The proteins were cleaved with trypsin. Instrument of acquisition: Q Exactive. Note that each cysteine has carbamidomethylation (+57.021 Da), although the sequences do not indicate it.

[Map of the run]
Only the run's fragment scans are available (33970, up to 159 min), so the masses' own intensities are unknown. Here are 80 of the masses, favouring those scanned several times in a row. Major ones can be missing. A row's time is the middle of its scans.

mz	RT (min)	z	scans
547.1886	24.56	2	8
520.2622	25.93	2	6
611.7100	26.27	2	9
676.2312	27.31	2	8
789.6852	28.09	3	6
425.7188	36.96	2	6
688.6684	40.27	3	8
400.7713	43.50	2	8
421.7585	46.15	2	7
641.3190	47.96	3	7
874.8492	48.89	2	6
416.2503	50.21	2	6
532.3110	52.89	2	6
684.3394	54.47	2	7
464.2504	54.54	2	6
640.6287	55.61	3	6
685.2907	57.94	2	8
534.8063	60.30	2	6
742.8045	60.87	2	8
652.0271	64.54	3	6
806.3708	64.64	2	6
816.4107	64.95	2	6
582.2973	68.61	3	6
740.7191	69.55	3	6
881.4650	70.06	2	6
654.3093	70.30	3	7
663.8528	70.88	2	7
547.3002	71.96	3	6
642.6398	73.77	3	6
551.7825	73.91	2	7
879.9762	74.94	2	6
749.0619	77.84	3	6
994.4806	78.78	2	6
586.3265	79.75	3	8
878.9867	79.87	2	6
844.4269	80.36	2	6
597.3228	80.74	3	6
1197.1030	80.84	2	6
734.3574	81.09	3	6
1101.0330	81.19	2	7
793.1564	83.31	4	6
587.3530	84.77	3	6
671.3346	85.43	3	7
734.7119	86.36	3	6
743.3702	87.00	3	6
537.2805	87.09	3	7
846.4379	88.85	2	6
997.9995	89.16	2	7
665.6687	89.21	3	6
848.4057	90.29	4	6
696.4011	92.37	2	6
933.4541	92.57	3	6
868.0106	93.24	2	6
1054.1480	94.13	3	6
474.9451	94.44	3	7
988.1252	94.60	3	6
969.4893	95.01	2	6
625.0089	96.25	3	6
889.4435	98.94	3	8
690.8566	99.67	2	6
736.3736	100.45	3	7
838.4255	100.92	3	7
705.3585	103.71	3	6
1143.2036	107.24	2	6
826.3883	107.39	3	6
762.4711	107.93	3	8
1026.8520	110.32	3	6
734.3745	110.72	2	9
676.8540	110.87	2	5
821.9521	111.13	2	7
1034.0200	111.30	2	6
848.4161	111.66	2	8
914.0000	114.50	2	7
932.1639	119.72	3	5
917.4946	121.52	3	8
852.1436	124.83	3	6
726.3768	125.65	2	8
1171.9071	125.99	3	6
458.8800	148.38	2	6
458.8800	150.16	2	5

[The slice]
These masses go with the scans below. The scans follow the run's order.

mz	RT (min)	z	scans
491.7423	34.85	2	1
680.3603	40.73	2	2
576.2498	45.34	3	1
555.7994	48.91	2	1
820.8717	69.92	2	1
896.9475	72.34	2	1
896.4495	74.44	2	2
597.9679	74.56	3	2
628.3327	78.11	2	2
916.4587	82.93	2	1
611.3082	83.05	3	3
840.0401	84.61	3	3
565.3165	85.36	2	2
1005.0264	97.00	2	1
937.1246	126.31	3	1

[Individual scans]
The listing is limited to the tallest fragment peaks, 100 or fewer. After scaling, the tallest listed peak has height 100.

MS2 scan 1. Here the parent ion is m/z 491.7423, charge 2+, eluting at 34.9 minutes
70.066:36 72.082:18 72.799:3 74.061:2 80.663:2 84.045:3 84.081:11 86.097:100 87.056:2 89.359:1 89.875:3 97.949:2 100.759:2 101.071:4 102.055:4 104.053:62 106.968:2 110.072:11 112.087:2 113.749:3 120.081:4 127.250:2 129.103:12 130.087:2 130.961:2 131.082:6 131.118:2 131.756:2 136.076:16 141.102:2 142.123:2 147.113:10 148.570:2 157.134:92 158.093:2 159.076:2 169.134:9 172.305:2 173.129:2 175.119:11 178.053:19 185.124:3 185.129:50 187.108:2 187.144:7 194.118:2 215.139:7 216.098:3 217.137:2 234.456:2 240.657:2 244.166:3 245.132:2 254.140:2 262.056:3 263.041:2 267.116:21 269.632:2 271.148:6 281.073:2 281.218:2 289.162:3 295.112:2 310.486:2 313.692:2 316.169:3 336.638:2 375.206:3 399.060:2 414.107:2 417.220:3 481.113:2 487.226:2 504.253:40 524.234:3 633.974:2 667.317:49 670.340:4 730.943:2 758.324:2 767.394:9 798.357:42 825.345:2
Annotated peaks: 175.119 is y1; 289.162 is y2; 417.220 is y3; 504.253 is y4; 667.317 is y5; 798.357 is y6; 185.129 is b2; 316.169 is b3; 158.093 is y1-17; 487.226 is y4-17; 157.134 is a2; 216.098 is int. SQ; 217.137 is int. LM-28; 245.132 is int. LM; 267.116 is int. MY-28; 295.112 is int. MY; 84.045 is immonium Q-17; 86.097 is immonium L/I; 87.056 is immonium N; 101.071 is immonium Q; 104.053 is immonium M; 112.087 is immonium R-17; 136.076 is immonium Y
Rank 1: ALMYSQNR - 0.99

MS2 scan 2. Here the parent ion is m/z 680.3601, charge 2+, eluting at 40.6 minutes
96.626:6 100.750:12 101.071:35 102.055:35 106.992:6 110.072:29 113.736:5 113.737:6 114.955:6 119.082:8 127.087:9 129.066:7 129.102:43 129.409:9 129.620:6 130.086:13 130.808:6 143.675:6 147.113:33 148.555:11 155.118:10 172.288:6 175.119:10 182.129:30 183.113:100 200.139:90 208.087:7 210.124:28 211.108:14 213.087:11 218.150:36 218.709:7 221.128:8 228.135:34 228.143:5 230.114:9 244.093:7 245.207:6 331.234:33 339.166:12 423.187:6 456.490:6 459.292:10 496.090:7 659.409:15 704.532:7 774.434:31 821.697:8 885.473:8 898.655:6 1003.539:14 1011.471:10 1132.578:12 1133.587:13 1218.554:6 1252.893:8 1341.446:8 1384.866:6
Annotated peaks: 147.113 is y1; 218.150 is y2; 331.234 is y3; 459.292 is y4; 659.409 is y6; 774.434 is y7; 1003.539 is y9; 1132.578 is y10; 228.135 is b2; 129.102 is y1-18; 130.086 is y1-17; 885.473 is y8-17; 210.124 is b2-18; 211.108 is b2-17; 339.166 is b3-18; 1011.471 is b9-18; 101.071 is a1; 200.139 is a2; 230.114 is int. TQ; 244.093 is int. QD; 102.055 is immonium E; 1133.587 is y10 iso1
Rank 1: QVETQDTVQLAK - 0.99

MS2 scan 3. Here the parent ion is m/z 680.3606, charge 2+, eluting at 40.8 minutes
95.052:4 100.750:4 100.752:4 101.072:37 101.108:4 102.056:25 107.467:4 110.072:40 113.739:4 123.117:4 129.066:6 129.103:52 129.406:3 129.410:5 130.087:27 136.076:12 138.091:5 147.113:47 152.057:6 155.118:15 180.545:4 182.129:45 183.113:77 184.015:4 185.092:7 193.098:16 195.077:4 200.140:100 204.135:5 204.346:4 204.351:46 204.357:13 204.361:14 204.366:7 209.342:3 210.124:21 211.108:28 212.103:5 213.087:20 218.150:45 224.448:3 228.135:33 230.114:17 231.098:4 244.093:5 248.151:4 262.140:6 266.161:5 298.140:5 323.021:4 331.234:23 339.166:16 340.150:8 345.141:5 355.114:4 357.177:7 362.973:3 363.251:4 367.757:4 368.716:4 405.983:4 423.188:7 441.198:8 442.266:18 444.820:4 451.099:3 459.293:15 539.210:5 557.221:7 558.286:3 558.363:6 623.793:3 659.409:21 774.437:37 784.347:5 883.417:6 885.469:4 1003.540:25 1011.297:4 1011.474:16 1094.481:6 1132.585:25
Same precursor as scan 2 and at about the same time. The peaks in common include that scan's y1, y2, y3, y4, y6, y7, y9 and y10.
Annotated peaks: 147.113 is y1; 218.150 is y2; 331.234 is y3; 459.293 is y4; 558.363 is y5; 659.409 is y6; 774.437 is y7; 1003.540 is y9; 1132.585 is y10; 228.135 is b2; 357.177 is b3; 129.103 is y1-18; 130.087 is y1-17; 442.266 is y4-17; 885.469 is y8-17; 558.286 is y10-17^2; 210.124 is b2-18; 211.108 is b2-17; 339.166 is b3-18; 340.150 is b3-17; 441.198 is b4-17; 784.347 is b7-18; 883.417 is b8-18; 1011.474 is b9-18; 101.072 is a1; 200.140 is a2; 212.103 is int. TQ-18; 213.087 is int. ET-18; 230.114 is int. TQ; 231.098 is int. ET; 244.093 is int. QD; 345.141 is int. TQD; 101.108 is immonium K; 102.056 is immonium E
Rank 1: QVETQDTVQLAK - 0.99

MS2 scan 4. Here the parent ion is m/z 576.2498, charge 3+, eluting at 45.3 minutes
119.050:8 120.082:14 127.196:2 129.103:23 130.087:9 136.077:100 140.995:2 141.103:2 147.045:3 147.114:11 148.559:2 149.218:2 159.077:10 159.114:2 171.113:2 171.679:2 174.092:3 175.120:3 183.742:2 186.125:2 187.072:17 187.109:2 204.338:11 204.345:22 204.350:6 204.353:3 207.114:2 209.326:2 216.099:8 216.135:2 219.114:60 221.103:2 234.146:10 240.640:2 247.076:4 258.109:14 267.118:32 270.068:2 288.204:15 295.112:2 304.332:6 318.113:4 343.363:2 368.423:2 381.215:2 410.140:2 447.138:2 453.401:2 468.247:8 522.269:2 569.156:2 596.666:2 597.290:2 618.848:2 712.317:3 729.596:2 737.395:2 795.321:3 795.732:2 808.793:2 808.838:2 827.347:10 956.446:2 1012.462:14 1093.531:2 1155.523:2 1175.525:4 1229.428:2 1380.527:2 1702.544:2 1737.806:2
Annotated peaks: 147.114 is y1; 234.146 is y2; 381.215 is y3; 468.247 is y4; 597.290 is y5; 712.317 is y6; 827.347 is y7; 1012.462 is y9; 1175.525 is y10; 295.112 is b2; 410.140 is b3; 129.103 is y1-18; 130.087 is y1-17; 216.135 is y2-18; 267.118 is a2; 159.077 is int. DA-28; 186.125 is int. GK; 187.072 is int. DA; 247.076 is int. MD; 258.109 is int. DAA; 318.113 is int. MDA; 447.138 is int. DDES; 120.082 is immonium F; 136.077 is immonium Y
Rank 1: YMDAAYGKDDESFSK - 0.99

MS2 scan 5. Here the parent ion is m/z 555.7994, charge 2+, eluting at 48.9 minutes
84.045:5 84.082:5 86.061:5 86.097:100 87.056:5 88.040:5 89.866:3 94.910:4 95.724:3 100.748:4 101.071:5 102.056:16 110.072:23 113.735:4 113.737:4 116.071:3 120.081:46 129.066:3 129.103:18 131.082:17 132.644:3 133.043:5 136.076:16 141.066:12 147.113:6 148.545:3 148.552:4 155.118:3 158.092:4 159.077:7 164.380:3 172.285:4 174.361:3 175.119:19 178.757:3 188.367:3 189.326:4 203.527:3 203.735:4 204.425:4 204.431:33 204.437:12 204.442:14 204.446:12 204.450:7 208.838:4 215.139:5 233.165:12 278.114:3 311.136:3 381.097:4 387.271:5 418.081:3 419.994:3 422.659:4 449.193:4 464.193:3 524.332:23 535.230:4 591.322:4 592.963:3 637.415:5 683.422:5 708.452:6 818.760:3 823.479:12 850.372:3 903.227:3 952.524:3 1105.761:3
Annotated peaks: 175.119 is y1; 387.271 is y3; 524.332 is y4; 637.415 is y5; 708.452 is y6; 823.479 is y7; 952.524 is y8; 159.077 is b2; 158.092 is y1-17; 141.066 is b2-18; 131.082 is a2; 84.045 is immonium E-18; 86.097 is immonium L/I; 88.040 is immonium D; 102.056 is immonium E; 110.072 is immonium H
Rank 1: GTEDALHVLR - 0.99

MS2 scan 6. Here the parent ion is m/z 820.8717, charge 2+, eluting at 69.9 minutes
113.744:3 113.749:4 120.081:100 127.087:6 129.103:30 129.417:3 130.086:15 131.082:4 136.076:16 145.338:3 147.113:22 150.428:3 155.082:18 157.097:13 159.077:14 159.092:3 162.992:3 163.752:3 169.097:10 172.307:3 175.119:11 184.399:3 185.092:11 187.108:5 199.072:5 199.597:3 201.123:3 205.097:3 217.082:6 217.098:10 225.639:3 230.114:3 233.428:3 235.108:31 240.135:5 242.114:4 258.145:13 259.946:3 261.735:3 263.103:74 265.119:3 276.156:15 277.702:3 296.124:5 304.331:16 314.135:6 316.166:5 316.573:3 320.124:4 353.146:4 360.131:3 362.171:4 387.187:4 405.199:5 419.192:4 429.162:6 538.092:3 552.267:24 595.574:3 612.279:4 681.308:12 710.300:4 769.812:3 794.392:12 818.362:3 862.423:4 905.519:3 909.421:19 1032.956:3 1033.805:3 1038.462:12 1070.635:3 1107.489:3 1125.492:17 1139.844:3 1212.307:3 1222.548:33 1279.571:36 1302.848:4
Annotated peaks: 147.113 is y1; 276.156 is y2; 405.199 is y3; 552.267 is y4; 681.308 is y5; 794.392 is y6; 909.421 is y7; 1038.462 is y8; 1125.492 is y9; 1222.548 is y10; 1279.571 is y11; 263.103 is b2; 362.171 is b3; 419.192 is b4; 129.103 is y1-18; 130.086 is y1-17; 258.145 is y2-18; 387.187 is y3-18; 1107.489 is y9-18; 235.108 is a2; 127.087 is int. GP-28; 155.082 is int. GP; 157.097 is int. VG; 185.092 is int. PS; 199.072 is int. SE-18; 217.082 is int. SE; 242.114 is int. GPS; 296.124 is int. PSE-18; 314.135 is int. PSE; 429.162 is int. PSED; 120.081 is immonium F
Rank 1: FDVGPSEDLEFEEK - 0.99

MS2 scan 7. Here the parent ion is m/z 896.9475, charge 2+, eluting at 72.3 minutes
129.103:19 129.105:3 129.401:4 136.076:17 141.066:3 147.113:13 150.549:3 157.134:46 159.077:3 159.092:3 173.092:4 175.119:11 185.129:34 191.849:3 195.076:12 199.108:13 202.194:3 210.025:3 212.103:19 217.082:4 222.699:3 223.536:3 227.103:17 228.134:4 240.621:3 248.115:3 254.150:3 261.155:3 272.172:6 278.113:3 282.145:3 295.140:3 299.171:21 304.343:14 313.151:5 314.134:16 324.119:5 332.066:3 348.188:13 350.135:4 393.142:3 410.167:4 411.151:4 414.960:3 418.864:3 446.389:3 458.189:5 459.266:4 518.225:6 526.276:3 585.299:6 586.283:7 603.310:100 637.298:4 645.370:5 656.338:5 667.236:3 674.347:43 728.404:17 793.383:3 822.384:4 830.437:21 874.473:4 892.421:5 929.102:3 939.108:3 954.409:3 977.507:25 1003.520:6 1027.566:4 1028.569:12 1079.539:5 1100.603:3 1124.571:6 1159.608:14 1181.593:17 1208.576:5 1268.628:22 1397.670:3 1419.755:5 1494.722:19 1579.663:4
Annotated peaks: 147.113 is y1; 261.155 is y2; 348.188 is y3; 603.310 is y6; 674.347 is y7; 830.437 is y9; 977.507 is y10; 1124.571 is y11; 1181.593 is y12; 1268.628 is y13; 1397.670 is y14; 1494.722 is y15; 185.129 is b2; 299.171 is b3; 129.103 is y1-18; 585.299 is y6-18; 586.283 is y6-17; 656.338 is y7-18; 282.145 is b3-17; 157.134 is a2; 141.066 is int. GT-18; 159.077 is int. GT; 199.108 is int. PE-28; 212.103 is int. NP; 217.082 is int. ES; 227.103 is int. PE; 228.134 is int. IN; 314.134 is int. PES; 518.225 is int. PESGF
Rank 1: AINPESGFFGVAPGTSNK - 0.99

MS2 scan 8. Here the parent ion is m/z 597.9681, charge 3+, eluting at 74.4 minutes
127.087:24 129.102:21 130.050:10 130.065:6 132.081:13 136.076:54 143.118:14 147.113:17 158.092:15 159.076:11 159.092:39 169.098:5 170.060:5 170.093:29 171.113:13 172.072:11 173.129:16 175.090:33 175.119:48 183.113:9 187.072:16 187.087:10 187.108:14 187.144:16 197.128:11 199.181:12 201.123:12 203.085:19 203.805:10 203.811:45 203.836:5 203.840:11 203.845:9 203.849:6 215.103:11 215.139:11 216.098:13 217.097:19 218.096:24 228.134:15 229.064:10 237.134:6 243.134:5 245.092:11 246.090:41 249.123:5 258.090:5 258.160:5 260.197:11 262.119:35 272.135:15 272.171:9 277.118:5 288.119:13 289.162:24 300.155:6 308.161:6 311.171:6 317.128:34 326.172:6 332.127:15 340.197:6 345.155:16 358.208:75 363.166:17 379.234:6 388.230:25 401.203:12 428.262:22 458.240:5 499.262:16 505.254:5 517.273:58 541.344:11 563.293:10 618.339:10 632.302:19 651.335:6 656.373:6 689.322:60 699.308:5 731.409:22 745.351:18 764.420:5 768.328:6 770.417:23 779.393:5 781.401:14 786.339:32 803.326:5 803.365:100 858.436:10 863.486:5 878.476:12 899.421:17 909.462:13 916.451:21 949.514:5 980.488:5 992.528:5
Annotated peaks: 175.119 is y1; 289.162 is y2; 388.230 is y3; 517.273 is y4; 632.302 is y5; 689.322 is y6; 803.365 is y7; 916.451 is y8; 262.119 is b2; 363.166 is b3; 158.092 is y1-17; 272.135 is y2-17; 499.262 is y4-18; 786.339 is y7-17; 899.421 is y8-17; 245.092 is b2-17; 345.155 is b3-18; 458.240 is b4-18; 745.351 is b7-18; 858.436 is b8-18; 288.119 is int. TGE; 300.155 is int. GEL; 401.203 is int. LTGE
Rank 1: FNTLTGELLNGDEVNR - 0.99

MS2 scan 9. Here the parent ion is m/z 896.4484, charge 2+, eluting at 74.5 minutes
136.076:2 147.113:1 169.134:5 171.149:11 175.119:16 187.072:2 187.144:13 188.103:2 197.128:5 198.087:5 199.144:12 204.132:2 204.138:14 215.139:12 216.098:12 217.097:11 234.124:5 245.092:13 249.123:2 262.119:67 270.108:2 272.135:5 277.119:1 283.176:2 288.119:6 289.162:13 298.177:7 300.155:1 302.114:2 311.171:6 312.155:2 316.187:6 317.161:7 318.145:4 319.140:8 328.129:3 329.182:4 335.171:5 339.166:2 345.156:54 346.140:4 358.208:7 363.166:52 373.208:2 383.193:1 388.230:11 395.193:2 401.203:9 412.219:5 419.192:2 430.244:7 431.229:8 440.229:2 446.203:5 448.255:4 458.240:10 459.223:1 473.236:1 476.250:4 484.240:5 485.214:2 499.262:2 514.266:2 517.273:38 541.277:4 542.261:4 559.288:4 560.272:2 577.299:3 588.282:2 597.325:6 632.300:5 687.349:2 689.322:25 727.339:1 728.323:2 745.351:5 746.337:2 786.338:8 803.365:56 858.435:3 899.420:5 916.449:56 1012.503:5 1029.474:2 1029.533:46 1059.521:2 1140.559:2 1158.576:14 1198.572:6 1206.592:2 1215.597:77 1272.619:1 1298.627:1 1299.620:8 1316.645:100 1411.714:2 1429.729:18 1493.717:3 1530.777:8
Same neutral mass as scan 8, in a different charge state and at about the same time. Shared peaks include that scan's y1, y2, y3, y4, y5, y6, y7 and y8.
Annotated peaks: 175.119 is y1; 289.162 is y2; 388.230 is y3; 517.273 is y4; 632.300 is y5; 689.322 is y6; 803.365 is y7; 916.449 is y8; 1029.533 is y9; 1158.576 is y10; 1215.597 is y11; 1316.645 is y12; 1429.729 is y13; 1530.777 is y14; 262.119 is b2; 363.166 is b3; 476.250 is b4; 577.299 is b5; 272.135 is y2-17; 499.262 is y4-18; 786.338 is y7-17; 899.420 is y8-17; 1012.503 is y9-17; 1140.559 is y10-18; 1198.572 is y11-17; 1298.627 is y12-18; 1299.620 is y12-17; 1411.714 is y13-18; 245.092 is b2-17; 345.156 is b3-18; 346.140 is b3-17; 458.240 is b4-18; 459.223 is b4-17; 559.288 is b5-18; 560.272 is b5-17; 745.351 is b7-18; 746.337 is b7-17; 858.435 is b8-18; 234.124 is a2; 335.171 is a3; 448.255 is a4; 187.072 is int. GE; 187.144 is int. TL-28; 188.103 is int. NT-28; 197.128 is int. TL-18; 198.087 is int. NT-18; 215.139 is int. TL; 216.098 is int. NT; 270.108 is int. TGE-18; 288.119 is int. TGE; 298.177 is int. TLT-18; 300.155 is int. GEL; 311.171 is int. NTL-18; 316.187 is int. TLT; 329.182 is int. NTL; 373.208 is int. TLTG; 401.203 is int. LTGE
Rank 1: FNTLTGELLNGDEVNR - 0.99

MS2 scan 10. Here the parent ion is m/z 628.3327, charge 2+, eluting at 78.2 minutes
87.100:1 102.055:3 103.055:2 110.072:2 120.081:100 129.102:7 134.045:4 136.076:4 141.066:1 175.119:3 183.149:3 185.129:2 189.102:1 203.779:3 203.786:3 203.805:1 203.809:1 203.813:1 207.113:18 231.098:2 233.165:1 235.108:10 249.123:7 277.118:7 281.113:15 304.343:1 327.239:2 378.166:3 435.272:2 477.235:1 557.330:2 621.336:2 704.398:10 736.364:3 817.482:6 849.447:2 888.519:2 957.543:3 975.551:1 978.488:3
Annotated peaks: 134.045 is y1; 281.113 is y2; 327.239 is b3; 557.330 is b5; 704.398 is b6; 817.482 is b7; 888.519 is b8; 975.551 is b9; 957.543 is b9-18; 185.129 is int. IA; 207.113 is int. SF-28; 231.098 is int. TE; 235.108 is int. SF; 249.123 is int. EF-28; 277.118 is int. EF; 378.166 is int. TEF; 477.235 is int. VTEF; 102.055 is immonium E; 120.081 is immonium F
Rank 1: KVVTEFIASFD - 0.99

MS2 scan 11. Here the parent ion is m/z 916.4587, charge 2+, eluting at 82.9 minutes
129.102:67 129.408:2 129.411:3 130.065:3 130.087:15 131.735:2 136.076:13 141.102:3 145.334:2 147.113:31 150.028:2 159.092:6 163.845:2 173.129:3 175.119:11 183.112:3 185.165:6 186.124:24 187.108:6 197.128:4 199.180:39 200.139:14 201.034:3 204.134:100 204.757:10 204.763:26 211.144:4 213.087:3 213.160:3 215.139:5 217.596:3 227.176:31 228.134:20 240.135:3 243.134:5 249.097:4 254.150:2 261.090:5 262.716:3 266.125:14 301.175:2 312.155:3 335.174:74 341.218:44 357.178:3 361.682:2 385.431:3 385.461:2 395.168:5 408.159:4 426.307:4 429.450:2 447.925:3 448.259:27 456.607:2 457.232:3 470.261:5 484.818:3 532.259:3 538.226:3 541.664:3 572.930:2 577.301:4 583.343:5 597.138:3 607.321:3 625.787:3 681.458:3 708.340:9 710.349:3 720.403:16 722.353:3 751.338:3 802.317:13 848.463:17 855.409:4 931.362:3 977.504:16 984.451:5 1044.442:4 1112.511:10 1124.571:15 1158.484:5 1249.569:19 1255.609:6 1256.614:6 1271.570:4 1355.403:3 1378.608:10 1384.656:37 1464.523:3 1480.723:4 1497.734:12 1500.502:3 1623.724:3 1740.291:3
Annotated peaks: 147.113 is y1; 204.134 is y2; 335.174 is y3; 448.259 is y4; 577.301 is y5; 708.340 is y6; 855.409 is y7; 984.451 is y8; 1112.511 is y9; 1249.569 is y10; 1378.608 is y11; 227.176 is b2; 341.218 is b3; 583.343 is b5; 720.403 is b6; 848.463 is b7; 977.504 is b8; 1124.571 is b9; 1255.609 is b10; 1384.656 is b11; 1497.734 is b12; 129.102 is y1-18; 130.087 is y1-17; 186.124 is y2-18; 187.108 is y2-17; 1480.723 is b12-17; 199.180 is a2; 200.139 is int. LN-28; 215.139 is int. LE-28; 228.134 is int. LN; 243.134 is int. LE; 261.090 is int. ME; 266.125 is int. HQ; 357.178 is int. NLE; 395.168 is int. EHQ; 408.159 is int. EFM; 470.261 is int. LNLE; 1256.614 is b10 iso1
Rank 1: LLNLEHQEFMEIMGK - 0.99

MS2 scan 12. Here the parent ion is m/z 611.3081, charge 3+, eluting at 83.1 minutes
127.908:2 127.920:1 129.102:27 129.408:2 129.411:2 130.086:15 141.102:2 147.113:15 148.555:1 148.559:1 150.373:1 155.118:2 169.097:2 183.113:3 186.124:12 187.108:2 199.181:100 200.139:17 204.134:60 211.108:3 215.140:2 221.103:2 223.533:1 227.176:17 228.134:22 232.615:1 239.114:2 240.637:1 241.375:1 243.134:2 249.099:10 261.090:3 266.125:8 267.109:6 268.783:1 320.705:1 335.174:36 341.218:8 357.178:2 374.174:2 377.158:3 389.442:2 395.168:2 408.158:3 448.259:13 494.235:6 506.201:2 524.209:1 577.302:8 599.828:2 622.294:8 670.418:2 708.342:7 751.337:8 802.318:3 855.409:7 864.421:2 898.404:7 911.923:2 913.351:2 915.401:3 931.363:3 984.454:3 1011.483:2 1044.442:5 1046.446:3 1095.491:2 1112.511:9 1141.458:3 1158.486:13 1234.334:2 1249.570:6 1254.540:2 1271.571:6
The same neutral mass as scan 11, at another charge and at about the same time. The peaks in common include scan 11's y3, y4, y5, y6, y7, y8, y9 and y10.
Annotated peaks: 147.113 is y1; 204.134 is y2; 335.174 is y3; 448.259 is y4; 577.302 is y5; 708.342 is y6; 855.409 is y7; 984.454 is y8; 1112.511 is y9; 1249.570 is y10; 227.176 is b2; 341.218 is b3; 129.102 is y1-18; 130.086 is y1-17; 186.124 is y2-18; 187.108 is y2-17; 1095.491 is y9-17; 199.181 is a2; 200.139 is int. LN-28; 215.140 is int. LE-28; 228.134 is int. LN; 239.114 is int. EH-28; 243.134 is int. LE; 249.099 is int. EH-18; 261.090 is int. ME; 266.125 is int. HQ; 267.109 is int. EH; 357.178 is int. NLE; 374.174 is int. MEI; 377.158 is int. EHQ-18; 395.168 is int. EHQ; 408.158 is int. EFM; 494.235 is int. NLEH; 524.209 is int. EHQE
Rank 1: LLNLEHQEFMEIMGK - 0.99

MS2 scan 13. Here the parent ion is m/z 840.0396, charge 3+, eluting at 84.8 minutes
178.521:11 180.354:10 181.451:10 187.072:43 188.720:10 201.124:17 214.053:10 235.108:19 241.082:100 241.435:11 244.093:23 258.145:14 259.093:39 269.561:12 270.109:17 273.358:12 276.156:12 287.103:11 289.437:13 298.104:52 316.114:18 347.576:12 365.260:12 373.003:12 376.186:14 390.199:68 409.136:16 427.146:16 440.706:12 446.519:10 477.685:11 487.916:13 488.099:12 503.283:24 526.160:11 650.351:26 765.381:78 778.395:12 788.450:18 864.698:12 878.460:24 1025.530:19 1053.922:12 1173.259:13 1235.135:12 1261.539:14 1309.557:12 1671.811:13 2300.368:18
Annotated peaks: 276.156 is y2; 390.199 is y3; 503.283 is y4; 650.351 is y5; 765.381 is y6; 878.460 is y7; 1025.530 is y8; 187.072 is b2; 316.114 is b3; 258.145 is y2-18; 298.104 is b3-18; 427.146 is b4-18; 376.186 is int. DFI
Rank 1: EGEEYNGGREEQDFIDFLNEK - 0.90

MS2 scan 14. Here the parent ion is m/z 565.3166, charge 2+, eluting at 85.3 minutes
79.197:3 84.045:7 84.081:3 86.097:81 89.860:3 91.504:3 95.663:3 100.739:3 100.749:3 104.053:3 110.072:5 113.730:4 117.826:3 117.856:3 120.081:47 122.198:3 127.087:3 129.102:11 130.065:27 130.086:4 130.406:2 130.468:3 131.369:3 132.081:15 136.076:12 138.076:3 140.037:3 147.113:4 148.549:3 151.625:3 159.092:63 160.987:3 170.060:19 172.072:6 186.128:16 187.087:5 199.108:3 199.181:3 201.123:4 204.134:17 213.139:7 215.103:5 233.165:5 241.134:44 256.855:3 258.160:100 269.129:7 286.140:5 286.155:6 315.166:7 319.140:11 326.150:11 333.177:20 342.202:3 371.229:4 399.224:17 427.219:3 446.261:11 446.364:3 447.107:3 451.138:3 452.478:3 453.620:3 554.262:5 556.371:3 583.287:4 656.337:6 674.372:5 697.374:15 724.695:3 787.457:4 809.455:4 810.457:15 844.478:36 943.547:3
Annotated peaks: 147.113 is y1; 204.134 is y2; 333.177 is y3; 446.261 is y4; 674.372 is y6; 787.457 is y7; 844.478 is y8; 943.547 is y9; 286.155 is b2; 129.102 is y1-18; 130.086 is y1-17; 315.166 is y3-18; 258.160 is a2; 286.140 is int. GLD; 342.202 is int. LDL; 399.224 is int. GLDL; 84.045 is immonium E-18; 84.081 is immonium K-17; 86.097 is immonium L/I; 159.092 is immonium W
Rank 1: WVGLDLIEGK - 0.99

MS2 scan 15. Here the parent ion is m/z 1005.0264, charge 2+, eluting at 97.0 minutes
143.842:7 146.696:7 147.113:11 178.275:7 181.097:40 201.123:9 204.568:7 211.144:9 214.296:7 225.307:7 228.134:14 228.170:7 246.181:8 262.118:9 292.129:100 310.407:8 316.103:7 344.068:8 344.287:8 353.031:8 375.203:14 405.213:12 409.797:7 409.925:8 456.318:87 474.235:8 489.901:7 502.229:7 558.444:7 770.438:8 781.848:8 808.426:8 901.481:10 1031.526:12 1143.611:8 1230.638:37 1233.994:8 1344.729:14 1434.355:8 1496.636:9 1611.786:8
Annotated peaks: 147.113 is y1; 246.181 is y2; 456.318 is y4; 770.438 is y7; 901.481 is y8; 1143.611 is y10; 1230.638 is y11; 292.129 is b2; 405.213 is b3; 228.170 is y2-18; 502.229 is b4-17; 201.123 is int. LS; 211.144 is int. PL; 228.134 is int. LN; 262.118 is int. NF; 375.203 is int. LNF
Rank 1: YQLNFLSIEMGEQPLVK - 0.99

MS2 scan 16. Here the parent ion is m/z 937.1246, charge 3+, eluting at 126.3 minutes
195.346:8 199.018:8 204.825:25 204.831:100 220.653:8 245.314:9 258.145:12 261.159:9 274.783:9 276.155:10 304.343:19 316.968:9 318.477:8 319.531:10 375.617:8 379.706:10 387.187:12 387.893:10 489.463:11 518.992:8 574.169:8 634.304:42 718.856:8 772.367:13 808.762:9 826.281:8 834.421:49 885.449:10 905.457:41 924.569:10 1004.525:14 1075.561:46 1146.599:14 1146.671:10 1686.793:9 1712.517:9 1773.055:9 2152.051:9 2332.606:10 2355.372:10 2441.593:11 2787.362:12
Annotated peaks: 276.155 is y2; 634.304 is y5; 834.421 is y7; 905.457 is y8; 1004.525 is y9; 1075.561 is y10; 1146.599 is y11; 772.367 is b7; 885.449 is b8; 258.145 is y2-18; 387.187 is y3-18; 261.159 is int. FL
Rank 1: LDINQGMLGDCWFLAAVASLTQEEK - 0.90

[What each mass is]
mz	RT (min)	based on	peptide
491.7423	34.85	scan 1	ALMYSQNR
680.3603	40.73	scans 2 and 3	QVETQDTVQLAK
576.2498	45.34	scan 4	YMDAAYGKDDESFSK
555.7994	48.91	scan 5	GTEDALHVLR
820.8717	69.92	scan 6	FDVGPSEDLEFEEK
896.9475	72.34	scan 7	AINPESGFFGVAPGTSNK
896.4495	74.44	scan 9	FNTLTGELLNGDEVNR
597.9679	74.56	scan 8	FNTLTGELLNGDEVNR
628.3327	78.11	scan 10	KVVTEFIASFD
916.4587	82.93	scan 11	LLNLEHQEFMEIMGK
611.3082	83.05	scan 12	LLNLEHQEFMEIMGK
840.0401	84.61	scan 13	EGEEYNGGREEQDFIDFLNEK
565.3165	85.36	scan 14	WVGLDLIEGK
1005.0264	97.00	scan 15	YQLNFLSIEMGEQPLVK
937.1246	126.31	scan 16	LDINQGMLGDCWFLAAVASLTQEEK